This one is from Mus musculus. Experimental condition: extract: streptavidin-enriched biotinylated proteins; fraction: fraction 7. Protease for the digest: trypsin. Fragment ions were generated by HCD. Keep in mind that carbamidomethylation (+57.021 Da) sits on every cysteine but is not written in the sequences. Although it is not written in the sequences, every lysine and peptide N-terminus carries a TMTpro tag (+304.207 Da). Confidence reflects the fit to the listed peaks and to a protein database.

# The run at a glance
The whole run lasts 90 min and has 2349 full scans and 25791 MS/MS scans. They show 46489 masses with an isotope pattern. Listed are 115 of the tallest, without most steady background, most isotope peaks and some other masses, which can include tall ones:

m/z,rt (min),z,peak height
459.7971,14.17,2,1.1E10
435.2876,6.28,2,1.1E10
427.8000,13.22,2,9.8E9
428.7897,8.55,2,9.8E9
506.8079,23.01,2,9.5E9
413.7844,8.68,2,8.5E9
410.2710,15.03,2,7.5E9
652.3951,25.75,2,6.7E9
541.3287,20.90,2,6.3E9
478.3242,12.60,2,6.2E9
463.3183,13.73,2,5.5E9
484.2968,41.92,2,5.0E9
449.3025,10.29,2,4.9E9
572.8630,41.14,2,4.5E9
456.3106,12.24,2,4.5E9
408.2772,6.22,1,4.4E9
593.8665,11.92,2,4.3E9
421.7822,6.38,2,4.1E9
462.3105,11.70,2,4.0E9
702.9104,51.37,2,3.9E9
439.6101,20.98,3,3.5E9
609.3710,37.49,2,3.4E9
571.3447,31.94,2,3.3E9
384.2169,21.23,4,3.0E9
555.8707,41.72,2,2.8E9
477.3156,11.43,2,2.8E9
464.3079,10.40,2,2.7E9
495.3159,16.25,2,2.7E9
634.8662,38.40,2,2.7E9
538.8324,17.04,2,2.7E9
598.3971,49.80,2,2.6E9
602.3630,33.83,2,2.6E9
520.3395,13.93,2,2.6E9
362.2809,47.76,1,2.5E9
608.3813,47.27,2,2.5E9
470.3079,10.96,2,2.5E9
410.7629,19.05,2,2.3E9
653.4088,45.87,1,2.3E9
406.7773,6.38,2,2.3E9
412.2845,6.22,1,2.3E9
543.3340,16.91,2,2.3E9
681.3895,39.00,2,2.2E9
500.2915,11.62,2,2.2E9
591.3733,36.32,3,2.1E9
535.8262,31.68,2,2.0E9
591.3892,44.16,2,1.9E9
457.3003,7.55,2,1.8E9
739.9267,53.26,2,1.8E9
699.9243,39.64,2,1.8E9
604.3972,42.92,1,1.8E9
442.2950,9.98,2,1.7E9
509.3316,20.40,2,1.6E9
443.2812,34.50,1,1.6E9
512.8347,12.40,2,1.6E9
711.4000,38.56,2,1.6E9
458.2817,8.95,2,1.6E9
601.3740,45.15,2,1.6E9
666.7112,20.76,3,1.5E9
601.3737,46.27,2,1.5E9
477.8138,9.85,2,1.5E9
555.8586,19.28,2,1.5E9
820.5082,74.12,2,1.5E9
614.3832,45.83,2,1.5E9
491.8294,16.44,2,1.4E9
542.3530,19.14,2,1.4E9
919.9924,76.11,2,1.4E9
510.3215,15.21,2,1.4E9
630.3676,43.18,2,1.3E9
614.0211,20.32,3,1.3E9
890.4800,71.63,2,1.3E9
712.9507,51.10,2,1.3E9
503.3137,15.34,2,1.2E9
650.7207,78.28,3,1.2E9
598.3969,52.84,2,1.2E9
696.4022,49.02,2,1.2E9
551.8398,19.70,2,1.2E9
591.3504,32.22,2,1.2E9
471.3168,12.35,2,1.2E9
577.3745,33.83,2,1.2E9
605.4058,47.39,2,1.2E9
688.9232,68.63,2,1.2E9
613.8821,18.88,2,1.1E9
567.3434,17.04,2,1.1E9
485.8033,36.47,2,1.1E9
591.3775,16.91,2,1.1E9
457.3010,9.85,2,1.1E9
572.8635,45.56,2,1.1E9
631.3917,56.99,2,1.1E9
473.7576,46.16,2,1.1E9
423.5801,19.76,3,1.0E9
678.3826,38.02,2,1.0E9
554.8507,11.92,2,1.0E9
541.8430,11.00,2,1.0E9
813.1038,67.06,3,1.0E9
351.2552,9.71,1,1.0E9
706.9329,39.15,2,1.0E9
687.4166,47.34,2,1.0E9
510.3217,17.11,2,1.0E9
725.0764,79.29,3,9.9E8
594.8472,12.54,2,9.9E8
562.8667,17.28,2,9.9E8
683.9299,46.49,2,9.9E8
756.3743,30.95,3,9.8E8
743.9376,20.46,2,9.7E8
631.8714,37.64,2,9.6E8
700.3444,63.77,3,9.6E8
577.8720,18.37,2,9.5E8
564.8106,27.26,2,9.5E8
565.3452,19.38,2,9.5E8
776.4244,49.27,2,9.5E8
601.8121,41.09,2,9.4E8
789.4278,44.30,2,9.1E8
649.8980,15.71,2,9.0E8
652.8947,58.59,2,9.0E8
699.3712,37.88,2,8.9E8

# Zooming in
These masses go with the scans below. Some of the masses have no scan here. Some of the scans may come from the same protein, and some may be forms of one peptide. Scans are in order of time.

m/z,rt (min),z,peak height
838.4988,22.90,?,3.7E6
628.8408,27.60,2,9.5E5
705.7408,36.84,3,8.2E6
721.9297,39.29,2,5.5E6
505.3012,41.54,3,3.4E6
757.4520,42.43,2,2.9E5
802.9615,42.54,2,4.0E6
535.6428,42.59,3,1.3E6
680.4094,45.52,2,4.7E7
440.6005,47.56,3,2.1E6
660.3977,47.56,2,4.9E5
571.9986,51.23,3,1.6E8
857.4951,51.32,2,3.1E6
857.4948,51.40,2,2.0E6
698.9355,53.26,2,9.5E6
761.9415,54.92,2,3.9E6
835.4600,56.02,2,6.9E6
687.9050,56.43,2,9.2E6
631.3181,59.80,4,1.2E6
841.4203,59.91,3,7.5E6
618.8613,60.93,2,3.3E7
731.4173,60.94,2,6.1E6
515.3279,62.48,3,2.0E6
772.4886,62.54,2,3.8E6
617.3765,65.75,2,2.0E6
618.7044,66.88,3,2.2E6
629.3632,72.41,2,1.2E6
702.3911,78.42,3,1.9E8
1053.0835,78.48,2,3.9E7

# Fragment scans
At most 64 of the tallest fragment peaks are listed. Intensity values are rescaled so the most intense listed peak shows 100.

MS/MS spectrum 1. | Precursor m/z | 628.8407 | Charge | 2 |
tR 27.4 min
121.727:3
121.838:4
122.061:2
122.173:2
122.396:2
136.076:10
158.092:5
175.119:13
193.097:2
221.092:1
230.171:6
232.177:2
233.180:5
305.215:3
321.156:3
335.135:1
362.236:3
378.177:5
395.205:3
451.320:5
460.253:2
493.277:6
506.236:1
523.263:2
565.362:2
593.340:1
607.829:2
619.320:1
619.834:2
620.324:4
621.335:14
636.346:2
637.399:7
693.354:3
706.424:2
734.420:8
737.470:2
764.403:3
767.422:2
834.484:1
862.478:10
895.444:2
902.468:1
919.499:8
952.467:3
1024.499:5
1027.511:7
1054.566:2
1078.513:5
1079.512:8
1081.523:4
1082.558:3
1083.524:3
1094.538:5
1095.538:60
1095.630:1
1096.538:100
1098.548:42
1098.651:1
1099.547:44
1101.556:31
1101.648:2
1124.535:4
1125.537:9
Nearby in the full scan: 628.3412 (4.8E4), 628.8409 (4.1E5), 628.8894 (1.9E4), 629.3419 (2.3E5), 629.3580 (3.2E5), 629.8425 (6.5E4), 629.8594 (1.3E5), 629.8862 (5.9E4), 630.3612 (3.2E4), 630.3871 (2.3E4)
Annotated peaks: 175.12 (y1) | 395.21 (y3) | 523.26 (y4) | 636.35 (y5) | 764.40 (y6) | 895.44 (y7) | 362.24 (b1) | 493.28 (b2) | 621.34 (b3) | 734.42 (b4) | 862.48 (b5) | 919.50 (b6) | 1082.56 (b7) | 158.09 (y1-NH3) | 321.16 (y2-NH3) | 378.18 (y3-NH3) | 506.24 (y4-NH3) | 619.32 (y5-NH3) | 902.47 (b6-NH3) | 593.34 (a3) | 706.42 (a4) | 834.48 (a5) | 1054.57 (a7) | 619.83 (precursor-H2O++) | 620.32 (precursor-NH3++) | 136.08 (immonium Y) | 305.22 (intact tag)
Sequences that fit: {"GMQLQGYR": 0.99}
Source protein: Aspartate aminotransferase, mitochondrial (Got2, P05202)

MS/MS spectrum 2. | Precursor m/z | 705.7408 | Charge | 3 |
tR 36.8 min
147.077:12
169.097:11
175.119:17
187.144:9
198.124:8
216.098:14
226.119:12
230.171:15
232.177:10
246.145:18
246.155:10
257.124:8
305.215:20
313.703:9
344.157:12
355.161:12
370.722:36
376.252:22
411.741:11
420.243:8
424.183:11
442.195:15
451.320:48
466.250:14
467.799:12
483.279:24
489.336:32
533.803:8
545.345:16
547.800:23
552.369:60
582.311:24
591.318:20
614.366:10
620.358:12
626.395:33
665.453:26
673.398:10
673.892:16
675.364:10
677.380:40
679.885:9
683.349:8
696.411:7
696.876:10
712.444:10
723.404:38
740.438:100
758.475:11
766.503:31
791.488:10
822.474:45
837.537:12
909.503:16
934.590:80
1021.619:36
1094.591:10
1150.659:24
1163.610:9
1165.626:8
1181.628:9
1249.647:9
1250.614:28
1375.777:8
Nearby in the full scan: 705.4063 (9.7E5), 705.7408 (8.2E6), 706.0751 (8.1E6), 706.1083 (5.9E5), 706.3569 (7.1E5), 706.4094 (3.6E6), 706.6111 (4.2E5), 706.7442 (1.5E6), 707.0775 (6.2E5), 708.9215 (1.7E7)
Annotated peaks: 451.32 (y1) | 552.37 (y2) | 665.45 (y3) | 766.50 (y4) | 837.54 (y5) | 934.59 (y6) | 467.80 (y6++) | 1021.62 (y7) | 1150.66 (y8) | 1375.78 (y10) | 376.25 (b1) | 489.34 (b2) | 626.40 (b3) | 313.70 (b3++) | 740.44 (b4) | 370.72 (b4++) | 483.28 (b6++) | 1094.59 (b7) | 547.80 (b7++) | 1181.63 (b8) | 591.32 (b8++) | 675.36 (b10++) | 679.89 (y10-NH3++) | 1163.61 (b8-H2O) | 582.31 (b8-H2O++) | 712.44 (a4) | 169.10 (internal-PA) | 198.12 (internal-PQ-CO) | 226.12 (internal-PQ) | 355.16 (internal-PQE) | 442.20 (internal-PQES) | 305.22 (intact tag)
Sequences that fit: {"ALHNPQESPATLTK": 0.99}
Source protein: Reticulon-4 (Rtn4, Q99P72)

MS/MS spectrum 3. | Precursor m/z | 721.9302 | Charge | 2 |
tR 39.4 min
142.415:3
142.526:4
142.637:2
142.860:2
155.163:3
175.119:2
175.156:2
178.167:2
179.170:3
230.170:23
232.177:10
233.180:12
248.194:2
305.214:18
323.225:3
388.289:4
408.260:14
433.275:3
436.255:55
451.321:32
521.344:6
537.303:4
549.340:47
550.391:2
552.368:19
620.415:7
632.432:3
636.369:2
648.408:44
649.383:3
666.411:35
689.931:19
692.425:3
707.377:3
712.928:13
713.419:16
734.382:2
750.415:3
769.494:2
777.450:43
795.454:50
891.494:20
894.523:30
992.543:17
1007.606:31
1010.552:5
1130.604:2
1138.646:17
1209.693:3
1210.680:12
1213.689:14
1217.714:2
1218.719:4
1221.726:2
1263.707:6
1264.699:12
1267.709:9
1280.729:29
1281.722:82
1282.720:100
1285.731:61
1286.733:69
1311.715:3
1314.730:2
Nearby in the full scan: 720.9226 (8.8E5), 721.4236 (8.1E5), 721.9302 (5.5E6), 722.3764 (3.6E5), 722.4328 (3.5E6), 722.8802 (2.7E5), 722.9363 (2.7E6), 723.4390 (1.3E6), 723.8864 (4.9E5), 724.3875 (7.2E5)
Annotated peaks: 451.32 (y1) | 552.37 (y2) | 666.41 (y3) | 795.45 (y4) | 894.52 (y5) | 1007.61 (y6) | 436.26 (b1) | 549.34 (b2) | 648.41 (b3) | 777.45 (b4) | 891.49 (b5) | 992.54 (b6) | 649.38 (y3-NH3) | 408.26 (a1) | 521.34 (a2) | 620.42 (a3) | 712.93 (precursor-H2O++) | 713.42 (precursor-NH3++) | 305.21 (intact tag)
Sequences that fit: {"MLVENTK": 0.99}
Source protein: Reticulon-4 (Rtn4, Q99P72)

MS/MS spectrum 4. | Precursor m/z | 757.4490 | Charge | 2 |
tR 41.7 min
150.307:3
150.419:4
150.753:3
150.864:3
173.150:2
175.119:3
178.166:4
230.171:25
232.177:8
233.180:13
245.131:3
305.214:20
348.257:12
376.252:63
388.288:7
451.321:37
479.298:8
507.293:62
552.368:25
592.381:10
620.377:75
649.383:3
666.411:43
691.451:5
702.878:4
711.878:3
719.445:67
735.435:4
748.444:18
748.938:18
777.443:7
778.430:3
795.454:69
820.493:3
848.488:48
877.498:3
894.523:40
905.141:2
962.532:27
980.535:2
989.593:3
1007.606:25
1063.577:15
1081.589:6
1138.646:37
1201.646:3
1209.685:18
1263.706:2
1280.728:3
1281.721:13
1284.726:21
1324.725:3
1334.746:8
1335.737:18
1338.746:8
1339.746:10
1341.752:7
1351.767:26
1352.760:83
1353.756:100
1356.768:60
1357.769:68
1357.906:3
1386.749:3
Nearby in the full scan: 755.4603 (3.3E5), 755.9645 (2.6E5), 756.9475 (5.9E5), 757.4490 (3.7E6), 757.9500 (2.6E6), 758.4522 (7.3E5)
Relative to scan 3, the neutral mass is about 71.04 Da heavier. The peaks in common include scan 3's y1, y2, y3, y4, y5 and y6. Shifted by that mass: scan 3's b1 to 507.29 (b2 here), b2 to 620.38 (b3 here), b3 to 719.45 (b4 here), b4 to 848.49 (b5 here), b5 to 962.53 (b6 here).
Annotated peaks: 451.32 (y1) | 552.37 (y2) | 666.41 (y3) | 795.45 (y4) | 894.52 (y5) | 1007.61 (y6) | 1138.65 (y7) | 376.25 (b1) | 507.29 (b2) | 620.38 (b3) | 719.45 (b4) | 848.49 (b5) | 962.53 (b6) | 1063.58 (b7) | 649.38 (y3-NH3) | 777.44 (y4-H2O) | 778.43 (y4-NH3) | 877.50 (y5-NH3) | 989.59 (y6-H2O) | 348.26 (a1) | 479.30 (a2) | 592.38 (a3) | 691.45 (a4) | 820.49 (a5) | 748.44 (precursor-H2O++) | 748.94 (precursor-NH3++) | 245.13 (internal-ML) | 305.21 (intact tag)
Sequences that fit: {"AMLVENTK": 0.99}
Source protein: Reticulon-4 (Rtn4, Q99P72)

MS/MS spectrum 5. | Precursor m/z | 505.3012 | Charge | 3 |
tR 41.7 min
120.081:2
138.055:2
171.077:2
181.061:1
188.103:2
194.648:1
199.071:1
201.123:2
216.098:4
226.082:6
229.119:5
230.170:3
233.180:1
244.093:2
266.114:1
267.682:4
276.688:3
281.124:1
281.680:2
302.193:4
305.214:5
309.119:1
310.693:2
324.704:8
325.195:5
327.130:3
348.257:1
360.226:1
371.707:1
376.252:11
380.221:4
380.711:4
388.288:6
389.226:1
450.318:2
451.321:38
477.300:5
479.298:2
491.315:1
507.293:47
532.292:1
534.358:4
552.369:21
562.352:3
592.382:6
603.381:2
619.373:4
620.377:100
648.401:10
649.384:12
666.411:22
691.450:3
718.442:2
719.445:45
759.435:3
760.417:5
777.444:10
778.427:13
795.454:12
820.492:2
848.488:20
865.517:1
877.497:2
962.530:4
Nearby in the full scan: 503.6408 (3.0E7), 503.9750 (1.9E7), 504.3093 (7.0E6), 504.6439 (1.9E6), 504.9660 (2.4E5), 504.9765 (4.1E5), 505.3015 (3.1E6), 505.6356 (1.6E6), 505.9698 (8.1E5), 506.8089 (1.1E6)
The same neutral mass as scan 4, in a different charge state and at about the same time. The peaks in common include that scan's b3, b4, b5, b6, y1, y2, y3 and y4.
Annotated peaks: 451.32 (y1) | 552.37 (y2) | 276.69 (y2++) | 666.41 (y3) | 795.45 (y4) | 380.22 (y7+++) | 376.25 (b1) | 507.29 (b2) | 620.38 (b3) | 719.45 (b4) | 848.49 (b5) | 962.53 (b6) | 534.36 (y2-H2O) | 267.68 (y2-H2O++) | 648.40 (y3-H2O) | 649.38 (y3-NH3) | 324.70 (y3-H2O++) | 325.20 (y3-NH3++) | 777.44 (y4-H2O) | 778.43 (y4-NH3) | 389.23 (y4-H2O++) | 877.50 (y5-NH3) | 348.26 (a1) | 479.30 (a2) | 592.38 (a3) | 691.45 (a4) | 820.49 (a5) | 188.10 (internal-NT-CO) | 201.12 (internal-VE-CO) | 216.10 (internal-NT) | 226.08 (internal-EN-H2O) | 229.12 (internal-VE) | 244.09 (internal-EN) | 305.21 (intact tag)
Sequences that fit: {"AMLVENTK": 0.99}
Source protein: Reticulon-4 (Rtn4, Q99P72)

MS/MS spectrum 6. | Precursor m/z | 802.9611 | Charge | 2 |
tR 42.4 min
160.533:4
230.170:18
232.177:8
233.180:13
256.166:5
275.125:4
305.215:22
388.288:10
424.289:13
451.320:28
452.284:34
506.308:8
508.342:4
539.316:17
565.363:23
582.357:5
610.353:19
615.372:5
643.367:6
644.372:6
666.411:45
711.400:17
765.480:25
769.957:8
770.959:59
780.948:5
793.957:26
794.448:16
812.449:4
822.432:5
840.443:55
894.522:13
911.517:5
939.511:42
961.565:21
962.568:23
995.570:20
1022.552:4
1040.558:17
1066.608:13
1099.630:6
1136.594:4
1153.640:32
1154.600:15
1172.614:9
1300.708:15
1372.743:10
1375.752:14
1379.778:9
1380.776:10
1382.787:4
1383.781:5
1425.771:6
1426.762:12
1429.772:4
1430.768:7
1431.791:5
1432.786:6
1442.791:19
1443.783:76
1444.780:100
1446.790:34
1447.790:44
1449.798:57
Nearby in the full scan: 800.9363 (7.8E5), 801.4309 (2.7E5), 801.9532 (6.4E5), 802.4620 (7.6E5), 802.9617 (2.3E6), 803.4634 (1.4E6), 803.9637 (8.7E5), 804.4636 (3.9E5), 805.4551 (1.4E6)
Annotated peaks: 451.32 (y1) | 565.36 (y2) | 666.41 (y3) | 765.48 (y4) | 894.52 (y5) | 995.57 (y6) | 1066.61 (y7) | 1153.64 (y8) | 452.28 (b1) | 539.32 (b2) | 610.35 (b3) | 711.40 (b4) | 840.44 (b5) | 939.51 (b6) | 1040.56 (b7) | 1154.60 (b8) | 822.43 (b5-H2O) | 1022.55 (b7-H2O) | 1136.59 (b8-H2O) | 424.29 (a1) | 582.36 (a3) | 812.45 (a5) | 911.52 (a6) | 793.96 (precursor-H2O++) | 794.45 (precursor-NH3++) | 305.22 (intact tag)
Sequences that fit: {"FSATEVTNK": 0.99}
Source protein: Cell cycle and apoptosis regulator protein 2 (Ccar2, Q8VDP4)

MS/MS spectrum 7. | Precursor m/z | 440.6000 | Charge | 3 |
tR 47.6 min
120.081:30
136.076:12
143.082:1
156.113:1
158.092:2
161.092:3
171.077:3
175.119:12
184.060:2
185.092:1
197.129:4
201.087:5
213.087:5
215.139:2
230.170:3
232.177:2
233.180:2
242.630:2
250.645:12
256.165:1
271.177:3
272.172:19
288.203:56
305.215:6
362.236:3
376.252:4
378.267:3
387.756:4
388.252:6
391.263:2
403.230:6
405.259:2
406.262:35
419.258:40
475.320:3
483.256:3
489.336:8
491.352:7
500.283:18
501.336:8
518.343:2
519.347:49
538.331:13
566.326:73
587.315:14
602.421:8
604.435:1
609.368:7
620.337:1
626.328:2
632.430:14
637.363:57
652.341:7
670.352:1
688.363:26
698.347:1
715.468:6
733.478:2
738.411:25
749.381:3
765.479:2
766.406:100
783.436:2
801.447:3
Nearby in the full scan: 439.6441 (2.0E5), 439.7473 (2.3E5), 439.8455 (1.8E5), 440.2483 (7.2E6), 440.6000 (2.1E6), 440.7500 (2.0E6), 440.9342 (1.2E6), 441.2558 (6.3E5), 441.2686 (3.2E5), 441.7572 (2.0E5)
Annotated peaks: 175.12 (y1) | 288.20 (y2) | 403.23 (y3) | 500.28 (y4) | 250.65 (y4++) | 587.32 (y5) | 688.36 (y6) | 801.45 (y7) | 406.26 (b1) | 519.35 (b2) | 632.43 (b3) | 733.48 (b4) | 158.09 (y1-NH3) | 271.18 (y2-NH3) | 483.26 (y4-NH3) | 670.35 (y6-H2O) | 783.44 (y7-H2O) | 501.34 (b2-H2O) | 715.47 (b4-H2O) | 378.27 (a1) | 491.35 (a2) | 604.44 (a3) | 305.22 (intact tag)
Sequences that fit: {"TILTSPDLR": 0.99}
Source protein: Aspartate aminotransferase, mitochondrial (Got2, P05202)

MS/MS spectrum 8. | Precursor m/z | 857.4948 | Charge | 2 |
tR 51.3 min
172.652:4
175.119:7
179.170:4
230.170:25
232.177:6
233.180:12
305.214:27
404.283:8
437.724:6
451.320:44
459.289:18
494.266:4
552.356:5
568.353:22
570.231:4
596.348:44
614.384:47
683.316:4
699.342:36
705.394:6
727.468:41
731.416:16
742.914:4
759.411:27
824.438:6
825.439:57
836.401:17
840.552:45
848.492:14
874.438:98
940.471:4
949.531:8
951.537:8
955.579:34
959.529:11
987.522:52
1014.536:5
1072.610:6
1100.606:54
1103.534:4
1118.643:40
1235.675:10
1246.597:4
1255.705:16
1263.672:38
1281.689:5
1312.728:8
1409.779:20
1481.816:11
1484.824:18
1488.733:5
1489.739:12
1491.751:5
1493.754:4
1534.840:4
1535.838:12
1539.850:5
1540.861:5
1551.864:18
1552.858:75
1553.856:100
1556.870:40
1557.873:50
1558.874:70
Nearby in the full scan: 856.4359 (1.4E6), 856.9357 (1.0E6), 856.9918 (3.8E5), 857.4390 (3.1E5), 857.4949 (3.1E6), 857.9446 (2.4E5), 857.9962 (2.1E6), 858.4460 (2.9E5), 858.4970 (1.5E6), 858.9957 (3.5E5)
Annotated peaks: 451.32 (y1) | 614.38 (y2) | 727.47 (y3) | 840.55 (y4) | 955.58 (y5) | 1118.64 (y6) | 1255.71 (y7) | 1312.73 (y8) | 459.29 (b2) | 596.35 (b3) | 759.41 (b4) | 874.44 (b5) | 437.72 (b5++) | 987.52 (b6) | 494.27 (b6++) | 1100.61 (b7) | 1263.67 (b8) | 568.35 (a3) | 731.42 (a4) | 959.53 (a6) | 1072.61 (a7) | 1235.68 (a8) | 848.49 (precursor-H2O++) | 305.21 (intact tag)
Sequences that fit: {"PGHYDILYK": 0.99}
Source protein: Ubiquitin thioesterase OTUB1 (Otub1, Q7TQI3)

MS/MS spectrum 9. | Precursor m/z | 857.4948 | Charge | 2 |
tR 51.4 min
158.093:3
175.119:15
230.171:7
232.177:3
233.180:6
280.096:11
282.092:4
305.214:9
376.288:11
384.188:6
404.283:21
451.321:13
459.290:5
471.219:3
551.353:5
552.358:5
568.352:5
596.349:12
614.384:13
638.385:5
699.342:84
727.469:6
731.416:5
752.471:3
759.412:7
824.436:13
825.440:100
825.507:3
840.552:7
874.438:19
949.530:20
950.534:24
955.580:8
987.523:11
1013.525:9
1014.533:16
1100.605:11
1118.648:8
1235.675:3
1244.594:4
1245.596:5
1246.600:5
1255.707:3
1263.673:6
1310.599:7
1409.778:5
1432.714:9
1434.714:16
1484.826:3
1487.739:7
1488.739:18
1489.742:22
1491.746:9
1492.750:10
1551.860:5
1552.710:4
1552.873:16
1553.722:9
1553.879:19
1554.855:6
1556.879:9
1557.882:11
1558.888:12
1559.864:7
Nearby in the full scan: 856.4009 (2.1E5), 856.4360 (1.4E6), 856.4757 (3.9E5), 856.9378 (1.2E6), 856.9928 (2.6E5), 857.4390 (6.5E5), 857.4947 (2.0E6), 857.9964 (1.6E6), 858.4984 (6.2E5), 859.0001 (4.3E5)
The same precursor as scan 8 and at about the same time. Recurring here: scan 8's b8, y1, y2, y3, y4, y5, y6 and y7.
Annotated peaks: 451.32 (y1) | 614.38 (y2) | 727.47 (y3) | 840.55 (y4) | 955.58 (y5) | 1118.65 (y6) | 1255.71 (y7) | 459.29 (b2) | 596.35 (b3) | 759.41 (b4) | 874.44 (b5) | 987.52 (b6) | 1100.61 (b7) | 1263.67 (b8) | 568.35 (a3) | 731.42 (a4) | 1235.68 (a8) | 305.21 (intact tag)
Sequences that fit: {"PGHYDILYK": 0.99}
Source protein: Ubiquitin thioesterase OTUB1 (Otub1, Q7TQI3)

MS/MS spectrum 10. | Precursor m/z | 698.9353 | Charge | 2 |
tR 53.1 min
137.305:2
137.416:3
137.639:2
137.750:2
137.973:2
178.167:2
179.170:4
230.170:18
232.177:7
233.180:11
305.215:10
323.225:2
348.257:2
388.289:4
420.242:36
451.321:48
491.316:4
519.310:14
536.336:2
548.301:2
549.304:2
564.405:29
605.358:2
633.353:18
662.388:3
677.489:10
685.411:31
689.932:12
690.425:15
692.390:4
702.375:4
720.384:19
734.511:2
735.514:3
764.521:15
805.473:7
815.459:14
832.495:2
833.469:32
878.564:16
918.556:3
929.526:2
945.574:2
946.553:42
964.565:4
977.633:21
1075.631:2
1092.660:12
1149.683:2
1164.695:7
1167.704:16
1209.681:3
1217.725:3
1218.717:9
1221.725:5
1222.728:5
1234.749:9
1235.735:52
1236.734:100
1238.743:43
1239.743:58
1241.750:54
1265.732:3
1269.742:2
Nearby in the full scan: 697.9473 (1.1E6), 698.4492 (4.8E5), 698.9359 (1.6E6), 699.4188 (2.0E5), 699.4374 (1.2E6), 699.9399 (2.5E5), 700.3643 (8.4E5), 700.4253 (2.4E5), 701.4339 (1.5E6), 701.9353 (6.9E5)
Annotated peaks: 451.32 (y1) | 564.41 (y2) | 677.49 (y3) | 764.52 (y4) | 878.56 (y5) | 977.63 (y6) | 420.24 (b1) | 519.31 (b2) | 633.35 (b3) | 720.38 (b4) | 833.47 (b5) | 946.55 (b6) | 702.38 (b4-H2O) | 815.46 (b5-H2O) | 929.53 (b6-NH3) | 491.32 (a2) | 605.36 (a3) | 692.39 (a4) | 805.47 (a5) | 918.56 (a6) | 689.93 (precursor-H2O++) | 690.43 (precursor-NH3++) | 305.22 (intact tag)
Sequences that fit: {"DVNSLLK": 0.99}
Source protein: NADH dehydrogenase [ubiquinone] 1 alpha subcomplex assembly factor 4 (Ndufaf4, Q9D1H6)

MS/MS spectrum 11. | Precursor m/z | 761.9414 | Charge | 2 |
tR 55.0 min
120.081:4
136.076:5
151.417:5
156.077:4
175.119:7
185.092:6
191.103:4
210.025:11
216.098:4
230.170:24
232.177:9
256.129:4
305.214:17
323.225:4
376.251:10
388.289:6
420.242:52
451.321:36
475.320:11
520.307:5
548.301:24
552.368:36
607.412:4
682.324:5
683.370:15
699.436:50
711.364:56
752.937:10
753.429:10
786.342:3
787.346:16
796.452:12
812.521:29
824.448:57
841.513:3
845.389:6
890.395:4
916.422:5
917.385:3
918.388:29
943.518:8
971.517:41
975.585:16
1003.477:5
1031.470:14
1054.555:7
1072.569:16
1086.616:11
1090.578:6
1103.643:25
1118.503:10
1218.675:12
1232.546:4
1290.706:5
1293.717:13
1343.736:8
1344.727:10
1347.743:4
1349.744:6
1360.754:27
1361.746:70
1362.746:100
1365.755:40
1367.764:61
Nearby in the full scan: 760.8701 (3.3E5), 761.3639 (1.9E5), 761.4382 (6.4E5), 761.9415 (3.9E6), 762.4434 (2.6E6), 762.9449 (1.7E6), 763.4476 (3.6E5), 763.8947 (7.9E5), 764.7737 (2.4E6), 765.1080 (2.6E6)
Annotated peaks: 451.32 (y1) | 552.37 (y2) | 699.44 (y3) | 812.52 (y4) | 975.59 (y5) | 1103.64 (y6) | 420.24 (b1) | 548.30 (b2) | 711.36 (b3) | 824.45 (b4) | 971.52 (b5) | 1072.57 (b6) | 1086.62 (y6-NH3) | 1054.56 (b6-H2O) | 520.31 (a2) | 683.37 (a3) | 796.45 (a4) | 943.52 (a5) | 752.94 (precursor-H2O++) | 753.43 (precursor-NH3++) | 120.08 (immonium F) | 136.08 (immonium Y) | 305.21 (intact tag)
Sequences that fit: {"DQYLFTK": 0.99}
Source protein: Mitochondrial inner membrane m-AAA protease component paraplegin (Spg7, Q3ULF4)

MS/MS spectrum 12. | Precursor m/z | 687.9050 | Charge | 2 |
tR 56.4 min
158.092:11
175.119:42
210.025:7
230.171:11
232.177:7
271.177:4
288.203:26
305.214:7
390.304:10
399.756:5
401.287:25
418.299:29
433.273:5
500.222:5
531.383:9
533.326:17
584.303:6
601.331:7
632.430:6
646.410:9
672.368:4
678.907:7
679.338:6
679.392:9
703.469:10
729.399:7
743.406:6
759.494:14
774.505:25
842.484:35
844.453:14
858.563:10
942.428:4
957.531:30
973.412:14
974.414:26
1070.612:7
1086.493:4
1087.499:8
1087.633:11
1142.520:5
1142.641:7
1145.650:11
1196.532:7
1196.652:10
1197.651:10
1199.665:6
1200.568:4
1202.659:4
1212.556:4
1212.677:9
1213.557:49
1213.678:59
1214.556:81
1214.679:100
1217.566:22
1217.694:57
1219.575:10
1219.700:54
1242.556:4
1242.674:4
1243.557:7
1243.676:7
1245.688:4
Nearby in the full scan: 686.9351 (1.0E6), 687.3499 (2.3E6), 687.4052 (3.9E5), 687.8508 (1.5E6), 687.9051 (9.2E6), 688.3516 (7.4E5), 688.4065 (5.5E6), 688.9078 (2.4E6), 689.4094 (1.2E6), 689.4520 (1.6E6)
Annotated peaks: 175.12 (y1) | 729.40 (y7) | 842.48 (y8) | 418.30 (b1) | 533.33 (b2) | 646.41 (b3) | 759.49 (b4) | 858.56 (b5) | 158.09 (y1-NH3) | 500.22 (y5-NH3) | 390.30 (a1) | 678.91 (precursor-H2O++) | 679.39 (precursor-NH3++) | 305.21 (intact tag)
Sequences that fit: {"IDILVNNGGR": 0.99}
Source protein: Dehydrogenase/reductase SDR family member 7 (Dhrs7, Q9CXR1)

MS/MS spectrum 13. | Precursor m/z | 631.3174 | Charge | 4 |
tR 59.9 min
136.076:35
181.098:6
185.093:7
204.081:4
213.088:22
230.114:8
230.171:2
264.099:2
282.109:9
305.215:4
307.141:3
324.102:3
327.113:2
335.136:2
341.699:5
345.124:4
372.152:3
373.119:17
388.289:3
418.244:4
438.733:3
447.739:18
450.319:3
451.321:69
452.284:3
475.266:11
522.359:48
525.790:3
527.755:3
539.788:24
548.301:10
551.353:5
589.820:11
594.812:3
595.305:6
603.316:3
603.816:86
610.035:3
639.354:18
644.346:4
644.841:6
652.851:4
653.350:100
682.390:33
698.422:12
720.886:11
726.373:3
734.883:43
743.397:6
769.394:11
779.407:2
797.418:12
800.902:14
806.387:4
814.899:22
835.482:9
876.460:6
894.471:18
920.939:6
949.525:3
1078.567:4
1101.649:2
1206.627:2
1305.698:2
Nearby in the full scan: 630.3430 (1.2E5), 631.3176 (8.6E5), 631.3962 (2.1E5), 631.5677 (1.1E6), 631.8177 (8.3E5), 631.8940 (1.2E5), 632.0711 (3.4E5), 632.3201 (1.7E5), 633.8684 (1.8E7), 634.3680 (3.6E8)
Annotated peaks: 451.32 (y1) | 522.36 (y2) | 682.39 (y3) | 341.70 (y3++) | 797.42 (y4) | 894.47 (y5) | 447.74 (y5++) | 527.76 (y6++) | 452.28 (b1) | 551.35 (b2) | 698.42 (b3) | 835.48 (b4) | 418.24 (b4++) | 949.53 (b5) | 475.27 (b5++) | 1078.57 (b6) | 539.79 (b6++) | 1206.63 (b7) | 603.82 (b7++) | 1305.70 (b8) | 653.35 (b8++) | 734.88 (b9++) | 814.90 (b10++) | 920.94 (b12++) | 779.41 (y4-H2O) | 876.46 (y5-H2O) | 438.73 (y5-H2O++) | 594.81 (b7-H2O++) | 595.31 (b7-NH3++) | 644.35 (b8-H2O++) | 644.84 (b8-NH3++) | 726.37 (b9-NH3++) | 806.39 (b10-NH3++) | 185.09 (internal-PD-CO) | 213.09 (internal-PD) | 324.10 (internal-YC) | 372.15 (internal-NEQ) | 373.12 (internal-CPD) | 136.08 (immonium Y) | 305.22 (intact tag)
Sequences that fit: {"FVFHNEQVYCPDCAK": 0.99}
Source protein: Four and a half LIM domains protein 1 (Fhl1, P97447)

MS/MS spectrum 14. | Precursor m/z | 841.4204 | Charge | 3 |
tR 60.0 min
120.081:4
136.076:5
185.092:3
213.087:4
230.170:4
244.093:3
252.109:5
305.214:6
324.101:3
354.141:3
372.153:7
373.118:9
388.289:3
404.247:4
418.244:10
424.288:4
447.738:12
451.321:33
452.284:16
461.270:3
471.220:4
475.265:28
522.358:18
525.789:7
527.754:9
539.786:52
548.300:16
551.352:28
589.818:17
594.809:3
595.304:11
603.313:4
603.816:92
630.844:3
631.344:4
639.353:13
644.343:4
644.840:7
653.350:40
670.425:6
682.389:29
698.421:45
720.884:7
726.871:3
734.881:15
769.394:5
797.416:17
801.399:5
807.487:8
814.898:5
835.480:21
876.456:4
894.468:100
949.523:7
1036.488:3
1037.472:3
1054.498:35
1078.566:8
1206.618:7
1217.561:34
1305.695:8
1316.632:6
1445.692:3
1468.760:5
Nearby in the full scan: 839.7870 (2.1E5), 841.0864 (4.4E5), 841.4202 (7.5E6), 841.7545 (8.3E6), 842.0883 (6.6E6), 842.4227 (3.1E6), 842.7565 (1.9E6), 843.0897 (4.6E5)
Same neutral mass as scan 13, at another charge and at about the same time. Shared peaks include scan 13's b10++, y1, y2, y3, y4, y5, y5++ and y6++.
Annotated peaks: 451.32 (y1) | 522.36 (y2) | 682.39 (y3) | 797.42 (y4) | 894.47 (y5) | 447.74 (y5++) | 1054.50 (y6) | 527.75 (y6++) | 1217.56 (y7) | 1316.63 (y8) | 452.28 (b1) | 551.35 (b2) | 698.42 (b3) | 835.48 (b4) | 418.24 (b4++) | 949.52 (b5) | 475.27 (b5++) | 1078.57 (b6) | 539.79 (b6++) | 1206.62 (b7) | 603.82 (b7++) | 1305.70 (b8) | 653.35 (b8++) | 1468.76 (b9) | 734.88 (b9++) | 814.90 (b10++) | 876.46 (y5-H2O) | 1037.47 (y6-NH3) | 594.81 (b7-H2O++) | 595.30 (b7-NH3++) | 644.34 (b8-H2O++) | 644.84 (b8-NH3++) | 424.29 (a1) | 670.43 (a3) | 807.49 (a4) | 185.09 (internal-PD-CO) | 213.09 (internal-PD) | 244.09 (internal-NE) | 252.11 (internal-HN) | 324.10 (internal-YC) | 354.14 (internal-NEQ-H2O) | 372.15 (internal-NEQ) | 373.12 (internal-CPD) | 471.22 (internal-NEQV) | 120.08 (immonium F) | 136.08 (immonium Y) | 305.21 (intact tag)
Sequences that fit: {"FVFHNEQVYCPDCAK": 0.99}
Source protein: Four and a half LIM domains protein 1 (Fhl1, P97447)

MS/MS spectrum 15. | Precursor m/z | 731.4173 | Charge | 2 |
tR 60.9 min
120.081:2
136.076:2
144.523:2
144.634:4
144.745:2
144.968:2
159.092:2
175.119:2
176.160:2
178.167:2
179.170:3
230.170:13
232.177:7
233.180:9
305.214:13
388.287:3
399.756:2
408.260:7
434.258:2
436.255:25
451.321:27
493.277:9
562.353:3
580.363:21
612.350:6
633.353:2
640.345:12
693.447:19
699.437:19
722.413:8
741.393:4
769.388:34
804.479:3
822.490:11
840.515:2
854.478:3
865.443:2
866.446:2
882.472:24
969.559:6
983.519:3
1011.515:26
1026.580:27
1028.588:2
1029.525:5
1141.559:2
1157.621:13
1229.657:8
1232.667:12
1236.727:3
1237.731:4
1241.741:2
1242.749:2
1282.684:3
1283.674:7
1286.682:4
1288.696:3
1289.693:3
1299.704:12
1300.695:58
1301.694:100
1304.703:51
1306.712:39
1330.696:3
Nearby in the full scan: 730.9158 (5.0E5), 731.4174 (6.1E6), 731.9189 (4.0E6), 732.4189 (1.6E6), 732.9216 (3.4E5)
Annotated peaks: 451.32 (y1) | 580.36 (y2) | 693.45 (y3) | 822.49 (y4) | 969.56 (y5) | 1026.58 (y6) | 436.26 (b1) | 493.28 (b2) | 640.35 (b3) | 769.39 (b4) | 882.47 (b5) | 1011.52 (b6) | 562.35 (y2-H2O) | 804.48 (y4-H2O) | 408.26 (a1) | 612.35 (a3) | 741.39 (a4) | 854.48 (a5) | 983.52 (a6) | 722.41 (precursor-H2O++) | 120.08 (immonium F) | 305.21 (intact tag)
Sequences that fit: {"MGFEIEK": 0.99}
Source protein: Ataxin-10 (Atxn10, P28658)

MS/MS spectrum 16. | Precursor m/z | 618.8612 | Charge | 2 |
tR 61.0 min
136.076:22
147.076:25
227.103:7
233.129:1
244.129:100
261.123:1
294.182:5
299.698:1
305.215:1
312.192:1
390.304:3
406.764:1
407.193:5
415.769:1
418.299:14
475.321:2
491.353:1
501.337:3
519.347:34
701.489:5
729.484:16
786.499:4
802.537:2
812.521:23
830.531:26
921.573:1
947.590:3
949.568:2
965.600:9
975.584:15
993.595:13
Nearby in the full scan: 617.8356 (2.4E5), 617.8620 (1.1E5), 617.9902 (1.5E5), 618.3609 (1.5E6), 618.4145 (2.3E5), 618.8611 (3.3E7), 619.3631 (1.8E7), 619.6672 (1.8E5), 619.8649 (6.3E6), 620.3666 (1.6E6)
Annotated peaks: 147.08 (y1) | 244.13 (y2) | 407.19 (y3) | 418.30 (b1) | 519.35 (b2) | 729.48 (b4) | 830.53 (b5) | 993.60 (b6) | 227.10 (y2-NH3) | 501.34 (b2-H2O) | 812.52 (b5-H2O) | 975.58 (b6-H2O) | 390.30 (a1) | 491.35 (a2) | 701.49 (a4) | 802.54 (a5) | 965.60 (a6) | 233.13 (internal-YP-CO) | 261.12 (internal-YP) | 294.18 (internal-TPI-H2O) | 312.19 (internal-TPI) | 136.08 (immonium Y) | 305.22 (intact tag)
Sequences that fit: {"LTPITYPQ": 0.99}
Source protein: Ras-related C3 botulinum toxin substrate 1 (Rac1, P63001)

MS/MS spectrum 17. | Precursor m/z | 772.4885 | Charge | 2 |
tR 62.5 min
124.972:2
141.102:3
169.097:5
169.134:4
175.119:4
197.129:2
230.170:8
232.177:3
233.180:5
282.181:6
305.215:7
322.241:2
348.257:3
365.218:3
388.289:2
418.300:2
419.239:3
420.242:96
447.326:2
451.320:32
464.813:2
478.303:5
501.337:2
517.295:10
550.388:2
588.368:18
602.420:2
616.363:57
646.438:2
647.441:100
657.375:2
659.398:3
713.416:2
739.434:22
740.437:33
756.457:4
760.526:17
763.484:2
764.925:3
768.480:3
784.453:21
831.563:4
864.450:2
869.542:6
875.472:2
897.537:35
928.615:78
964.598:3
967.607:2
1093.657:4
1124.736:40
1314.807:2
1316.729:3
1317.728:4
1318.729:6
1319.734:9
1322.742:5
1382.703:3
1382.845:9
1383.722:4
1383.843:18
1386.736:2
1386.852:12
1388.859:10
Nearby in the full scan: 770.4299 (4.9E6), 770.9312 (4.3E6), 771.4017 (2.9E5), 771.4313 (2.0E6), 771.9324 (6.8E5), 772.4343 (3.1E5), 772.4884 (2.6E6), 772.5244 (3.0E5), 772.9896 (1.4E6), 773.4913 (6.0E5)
Annotated peaks: 451.32 (y1) | 550.39 (y2) | 647.44 (y3) | 760.53 (y4) | 831.56 (y5) | 928.62 (y6) | 464.81 (y6++) | 1124.74 (y8) | 420.24 (b1) | 517.30 (b2) | 616.36 (b3) | 713.42 (b4) | 784.45 (b5) | 897.54 (b6) | 1093.66 (b8) | 588.37 (a3) | 756.46 (a5) | 869.54 (a6) | 763.48 (precursor-H2O++) | 141.10 (internal-PA-CO) | 169.10 (internal-PA) | 169.13 (internal-PV-CO) | 197.13 (internal-PV) | 282.18 (internal-PAL) | 365.22 (internal-PVPA) | 478.30 (internal-PVPAL) | 305.22 (intact tag)
Sequences that fit: {"DPVPALPVK": 0.99}
Source protein: NADH dehydrogenase [ubiquinone] 1 alpha subcomplex assembly factor 4 (Ndufaf4, Q9D1H6)

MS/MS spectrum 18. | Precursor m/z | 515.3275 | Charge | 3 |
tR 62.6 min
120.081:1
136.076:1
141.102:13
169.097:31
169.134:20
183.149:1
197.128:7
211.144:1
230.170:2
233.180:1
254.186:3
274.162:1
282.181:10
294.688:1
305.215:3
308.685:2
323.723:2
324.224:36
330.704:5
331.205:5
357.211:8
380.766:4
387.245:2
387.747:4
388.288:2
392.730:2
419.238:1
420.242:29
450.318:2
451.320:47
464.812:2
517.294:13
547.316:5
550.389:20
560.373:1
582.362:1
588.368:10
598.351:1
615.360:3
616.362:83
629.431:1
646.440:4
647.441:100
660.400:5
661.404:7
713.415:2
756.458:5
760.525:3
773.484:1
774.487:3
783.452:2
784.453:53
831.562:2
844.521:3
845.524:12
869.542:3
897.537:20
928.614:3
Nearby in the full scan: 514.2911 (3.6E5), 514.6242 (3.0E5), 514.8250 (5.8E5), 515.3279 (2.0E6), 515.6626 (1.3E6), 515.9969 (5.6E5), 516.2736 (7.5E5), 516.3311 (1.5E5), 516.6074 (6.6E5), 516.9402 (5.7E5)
Same neutral mass as scan 17, in a different charge state and at about the same time. Recurring here: that scan's b6, y1, y2, y3, y4, y5, y6 and y6++.
Annotated peaks: 451.32 (y1) | 550.39 (y2) | 647.44 (y3) | 324.22 (y3++) | 760.53 (y4) | 380.77 (y4++) | 831.56 (y5) | 928.61 (y6) | 464.81 (y6++) | 420.24 (b1) | 517.29 (b2) | 616.36 (b3) | 713.42 (b4) | 784.45 (b5) | 897.54 (b6) | 629.43 (y3-H2O) | 598.35 (b3-H2O) | 588.37 (a3) | 756.46 (a5) | 869.54 (a6) | 141.10 (internal-PA-CO) | 169.10 (internal-PA) | 169.13 (internal-PV-CO) | 183.15 (internal-LP-CO) | 197.13 (internal-PV) | 211.14 (internal-LP) | 282.18 (internal-PAL) | 305.22 (intact tag)
Sequences that fit: {"DPVPALPVK": 0.99}
Source protein: NADH dehydrogenase [ubiquinone] 1 alpha subcomplex assembly factor 4 (Ndufaf4, Q9D1H6)

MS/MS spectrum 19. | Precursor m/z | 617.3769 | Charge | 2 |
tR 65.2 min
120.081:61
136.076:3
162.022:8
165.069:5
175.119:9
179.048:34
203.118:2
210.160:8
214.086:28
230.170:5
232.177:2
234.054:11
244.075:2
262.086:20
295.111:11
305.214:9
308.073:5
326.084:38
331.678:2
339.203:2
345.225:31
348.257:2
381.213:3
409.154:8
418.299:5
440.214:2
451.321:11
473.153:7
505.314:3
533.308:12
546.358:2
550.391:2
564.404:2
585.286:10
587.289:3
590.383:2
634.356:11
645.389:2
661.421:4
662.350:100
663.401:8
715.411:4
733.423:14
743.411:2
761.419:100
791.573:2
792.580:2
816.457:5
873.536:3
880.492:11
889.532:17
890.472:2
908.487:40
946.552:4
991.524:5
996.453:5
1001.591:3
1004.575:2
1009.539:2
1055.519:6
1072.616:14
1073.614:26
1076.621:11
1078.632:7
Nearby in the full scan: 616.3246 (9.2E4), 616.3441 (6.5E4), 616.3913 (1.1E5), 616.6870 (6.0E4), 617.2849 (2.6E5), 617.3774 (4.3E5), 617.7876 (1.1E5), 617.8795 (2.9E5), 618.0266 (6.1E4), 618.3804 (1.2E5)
Annotated peaks: 175.12 (y1) | 345.23 (y3) | 715.41 (y7) | 816.46 (y8) | 418.30 (b1) | 590.38 (b3) | 661.42 (b4) | 889.53 (b6) | 946.55 (b7) | 305.21 (intact tag)
Sequences that fit: {"LTAALDGLR": 0.90}
Source protein: Polyamine deacetylase HDAC10 (Hdac10, Q6P3E7)

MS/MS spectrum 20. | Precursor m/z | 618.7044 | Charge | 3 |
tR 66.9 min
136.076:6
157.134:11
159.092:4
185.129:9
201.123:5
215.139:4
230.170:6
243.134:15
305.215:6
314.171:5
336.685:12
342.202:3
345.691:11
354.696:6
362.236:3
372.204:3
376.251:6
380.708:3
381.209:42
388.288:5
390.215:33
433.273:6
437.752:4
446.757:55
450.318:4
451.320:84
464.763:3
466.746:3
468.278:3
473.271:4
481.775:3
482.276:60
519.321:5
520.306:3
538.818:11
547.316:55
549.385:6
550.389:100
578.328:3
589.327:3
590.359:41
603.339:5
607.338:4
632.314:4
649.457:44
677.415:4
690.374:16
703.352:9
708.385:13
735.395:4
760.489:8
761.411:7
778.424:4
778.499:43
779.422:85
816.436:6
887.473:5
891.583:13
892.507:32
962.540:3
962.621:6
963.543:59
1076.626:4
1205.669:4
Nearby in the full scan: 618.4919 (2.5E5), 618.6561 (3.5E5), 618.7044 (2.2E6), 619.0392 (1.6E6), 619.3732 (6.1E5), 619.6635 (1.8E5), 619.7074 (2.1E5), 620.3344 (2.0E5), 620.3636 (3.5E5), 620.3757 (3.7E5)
Annotated peaks: 451.32 (y1) | 550.39 (y2) | 649.46 (y3) | 778.50 (y4) | 891.58 (y5) | 962.62 (y6) | 376.25 (b1) | 520.31 (b3) | 607.34 (b4) | 708.39 (b5) | 779.42 (b6) | 892.51 (b7) | 963.54 (b8) | 1076.63 (b9) | 1205.67 (b10) | 760.49 (y4-H2O) | 589.33 (b4-H2O) | 690.37 (b5-H2O) | 761.41 (b6-H2O) | 157.13 (internal-AL-CO) | 185.13 (internal-AL) | 215.14 (internal-IE-CO) | 243.13 (internal-IE) | 314.17 (internal-AIE) | 342.20 (internal-IEV) | 305.22 (intact tag)
Sequences that fit: {"ASGSTALAIEVVK": 0.90}
Source protein: Small ribosomal subunit protein mS39 (Ptcd3, Q14C51)

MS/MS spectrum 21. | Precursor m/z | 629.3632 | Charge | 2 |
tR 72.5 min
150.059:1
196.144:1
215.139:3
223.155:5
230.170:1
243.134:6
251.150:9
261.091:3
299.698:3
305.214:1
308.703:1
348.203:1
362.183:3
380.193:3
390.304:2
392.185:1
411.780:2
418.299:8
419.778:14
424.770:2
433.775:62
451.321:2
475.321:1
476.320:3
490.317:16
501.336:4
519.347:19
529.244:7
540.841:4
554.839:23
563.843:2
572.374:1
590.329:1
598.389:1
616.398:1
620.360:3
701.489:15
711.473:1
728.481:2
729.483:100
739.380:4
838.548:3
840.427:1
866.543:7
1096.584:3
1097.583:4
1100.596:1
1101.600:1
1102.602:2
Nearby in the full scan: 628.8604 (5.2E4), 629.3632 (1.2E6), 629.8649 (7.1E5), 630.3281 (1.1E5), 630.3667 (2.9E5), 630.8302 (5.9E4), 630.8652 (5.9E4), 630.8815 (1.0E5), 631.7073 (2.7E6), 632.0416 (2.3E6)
Annotated peaks: 150.06 (y1) | 392.19 (y3) | 529.24 (y4) | 739.38 (y6) | 840.43 (y7) | 418.30 (b1) | 519.35 (b2) | 616.40 (b3) | 729.48 (b4) | 866.54 (b5) | 433.78 (b5++) | 490.32 (b6++) | 554.84 (b7++) | 261.09 (y2-H2O) | 501.34 (b2-H2O) | 598.39 (b3-H2O) | 711.47 (b4-H2O) | 424.77 (b5-H2O++) | 390.30 (a1) | 701.49 (a4) | 838.55 (a5) | 620.36 (precursor-H2O++) | 215.14 (internal-LE-CO) | 223.16 (internal-LH-CO) | 243.13 (internal-LE) | 251.15 (internal-LH) | 348.20 (internal-PLH) | 362.18 (internal-HLE-H2O) | 380.19 (internal-HLE) | 590.33 (internal-PLHLE) | 305.21 (intact tag)
Sequences that fit: {"LTPLHLEM": 0.99}
Source protein: Cell cycle and apoptosis regulator protein 2 (Ccar2, Q8VDP4)

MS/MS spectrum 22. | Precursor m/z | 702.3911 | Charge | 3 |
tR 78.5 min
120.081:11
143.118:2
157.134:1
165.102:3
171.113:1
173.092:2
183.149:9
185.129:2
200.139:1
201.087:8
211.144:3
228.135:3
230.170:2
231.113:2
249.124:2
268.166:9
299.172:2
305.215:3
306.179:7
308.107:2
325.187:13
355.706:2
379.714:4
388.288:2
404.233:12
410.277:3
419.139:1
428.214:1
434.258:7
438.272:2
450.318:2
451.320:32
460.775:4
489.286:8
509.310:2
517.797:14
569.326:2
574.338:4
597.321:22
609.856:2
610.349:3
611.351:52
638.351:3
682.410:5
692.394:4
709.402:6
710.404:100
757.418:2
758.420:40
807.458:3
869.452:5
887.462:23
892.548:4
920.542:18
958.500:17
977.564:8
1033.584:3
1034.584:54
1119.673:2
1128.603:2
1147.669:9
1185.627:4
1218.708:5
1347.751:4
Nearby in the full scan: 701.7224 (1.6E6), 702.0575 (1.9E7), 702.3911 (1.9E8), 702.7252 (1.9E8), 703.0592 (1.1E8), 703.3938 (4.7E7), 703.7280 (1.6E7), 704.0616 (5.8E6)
Annotated peaks: 451.32 (y1) | 611.35 (y2) | 306.18 (y2++) | 758.42 (y3) | 379.71 (y3++) | 887.46 (y4) | 958.50 (y5) | 1128.60 (y7) | 1185.63 (y8) | 434.26 (b1) | 597.32 (b2) | 710.40 (b3) | 807.46 (b4) | 920.54 (b5) | 977.56 (b6) | 1034.58 (b7) | 1147.67 (b8) | 1218.71 (b9) | 1347.75 (b10) | 869.45 (y4-H2O) | 692.39 (b3-H2O) | 569.33 (a2) | 682.41 (a3) | 892.55 (a5) | 1119.67 (a8) | 143.12 (internal-IG-CO) | 157.13 (internal-LA-CO) | 171.11 (internal-IG) | 173.09 (internal-AE-CO) | 183.15 (internal-LP-CO) | 185.13 (internal-LA) | 201.09 (internal-AE) | 211.14 (internal-LP) | 228.14 (internal-IGG) | 268.17 (internal-PIG) | 299.17 (internal-GGLA) | 308.11 (internal-FC) | 325.19 (internal-PIGG) | 438.27 (internal-PIGGL) | 509.31 (internal-PIGGLA) | 120.08 (immonium F) | 305.22 (intact tag)
Sequences that fit: {"EYLPIGGLAEFCK": 0.99}
Source protein: Aspartate aminotransferase, mitochondrial (Got2, P05202)

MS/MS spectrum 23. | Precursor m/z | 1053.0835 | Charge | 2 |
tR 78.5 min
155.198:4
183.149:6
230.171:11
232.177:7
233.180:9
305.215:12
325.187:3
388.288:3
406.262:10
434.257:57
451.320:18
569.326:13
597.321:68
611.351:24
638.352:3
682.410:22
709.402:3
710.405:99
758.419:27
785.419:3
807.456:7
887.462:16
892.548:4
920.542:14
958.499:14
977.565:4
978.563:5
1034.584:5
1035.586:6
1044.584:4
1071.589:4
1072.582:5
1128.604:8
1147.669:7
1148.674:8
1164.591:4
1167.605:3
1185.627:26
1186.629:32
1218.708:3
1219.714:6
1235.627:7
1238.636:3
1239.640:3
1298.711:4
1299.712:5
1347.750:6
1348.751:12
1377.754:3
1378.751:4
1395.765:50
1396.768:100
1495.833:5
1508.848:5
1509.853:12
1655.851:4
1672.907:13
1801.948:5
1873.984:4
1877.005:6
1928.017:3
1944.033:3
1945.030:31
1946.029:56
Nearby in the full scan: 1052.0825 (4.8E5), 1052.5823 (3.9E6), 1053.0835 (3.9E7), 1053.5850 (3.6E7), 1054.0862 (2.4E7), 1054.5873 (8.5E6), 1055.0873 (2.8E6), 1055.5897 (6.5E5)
Same neutral mass as scan 22, at another charge and at about the same time. The peaks in common include scan 22's b10, y1, y2, y3, y4, y5, y7 and y8.
Annotated peaks: 451.32 (y1) | 611.35 (y2) | 758.42 (y3) | 887.46 (y4) | 958.50 (y5) | 1071.59 (y6) | 1128.60 (y7) | 1185.63 (y8) | 1298.71 (y9) | 1395.77 (y10) | 1508.85 (y11) | 434.26 (b1) | 597.32 (b2) | 710.41 (b3) | 807.46 (b4) | 920.54 (b5) | 977.57 (b6) | 1034.58 (b7) | 1147.67 (b8) | 1218.71 (b9) | 1347.75 (b10) | 1167.61 (y8-H2O) | 1377.75 (y10-H2O) | 406.26 (a1) | 569.33 (a2) | 682.41 (a3) | 892.55 (a5) | 325.19 (internal-PIGG) | 305.22 (intact tag) | 1035.59 (b7 M+1) | 1148.67 (b8 M+1) | 1186.63 (y8 M+1) | 1299.71 (y9 M+1) | 1378.75 (y10-H2O M+1)
Sequences that fit: {"EYLPIGGLAEFCK": 0.99}
Source protein: Aspartate aminotransferase, mitochondrial (Got2, P05202)

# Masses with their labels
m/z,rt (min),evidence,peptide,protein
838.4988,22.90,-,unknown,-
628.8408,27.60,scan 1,GMQLQGYR,Got2
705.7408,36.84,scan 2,ALHNPQESPATLTK,Rtn4
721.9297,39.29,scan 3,MLVENTK,Rtn4
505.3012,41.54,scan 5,AMLVENTK,Rtn4
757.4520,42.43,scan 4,AMLVENTK,Rtn4
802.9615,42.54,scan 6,FSATEVTNK,Ccar2
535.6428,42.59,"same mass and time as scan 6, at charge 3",FSATEVTNK,Ccar2
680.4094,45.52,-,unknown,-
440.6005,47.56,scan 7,TILTSPDLR,Got2
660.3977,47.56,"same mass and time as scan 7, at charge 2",TILTSPDLR,Got2
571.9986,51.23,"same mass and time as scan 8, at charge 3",PGHYDILYK,Otub1
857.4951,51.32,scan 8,PGHYDILYK,Otub1
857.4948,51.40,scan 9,PGHYDILYK,Otub1
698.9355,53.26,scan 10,DVNSLLK,Ndufaf4
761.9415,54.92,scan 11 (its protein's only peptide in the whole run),DQYLFTK,Spg7 (rests on one peptide)
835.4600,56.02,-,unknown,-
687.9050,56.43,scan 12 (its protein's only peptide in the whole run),IDILVNNGGR,Dhrs7 (rests on one peptide)
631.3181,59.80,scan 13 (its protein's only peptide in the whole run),FVFHNEQVYCPDCAK,Fhl1 (rests on one peptide)
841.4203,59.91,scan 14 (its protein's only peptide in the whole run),FVFHNEQVYCPDCAK,Fhl1 (rests on one peptide)
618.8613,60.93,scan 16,LTPITYPQ,Rac1
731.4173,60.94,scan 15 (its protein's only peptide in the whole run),MGFEIEK,Atxn10 (rests on one peptide)
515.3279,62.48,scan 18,DPVPALPVK,Ndufaf4
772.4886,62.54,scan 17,DPVPALPVK,Ndufaf4
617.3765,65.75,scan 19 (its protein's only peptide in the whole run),LTAALDGLR,Hdac10 (rests on one peptide)
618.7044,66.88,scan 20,ASGSTALAIEVVK,Ptcd3
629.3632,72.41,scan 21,LTPLHLEM,Ccar2
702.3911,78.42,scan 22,EYLPIGGLAEFCK,Got2
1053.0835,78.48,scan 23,EYLPIGGLAEFCK,Got2

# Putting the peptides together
- Scans 1, 7, 22 and 23: 3 peptides of Aspartate aminotransferase, mitochondrial (Got2, P05202). These scans cover residues 95-107, 173-180 and 329-337 of its 430 residues.
- Scans 2, 3, 4 and 5: 3 peptides of Reticulon-4 (Rtn4, Q99P72). These scans cover residues 297-304 and 322-335 of its 1162 residues.
- Scans 6 and 21: 2 peptides of Cell cycle and apoptosis regulator protein 2 (Ccar2, Q8VDP4). These scans cover residues 846-854 and 895-902 of its 922 residues.
- Scans 10, 17 and 18: 2 peptides of NADH dehydrogenase [ubiquinone] 1 alpha subcomplex assembly factor 4 (Ndufaf4, Q9D1H6). These scans cover residues 74-82 and 146-152 of its 173 residues.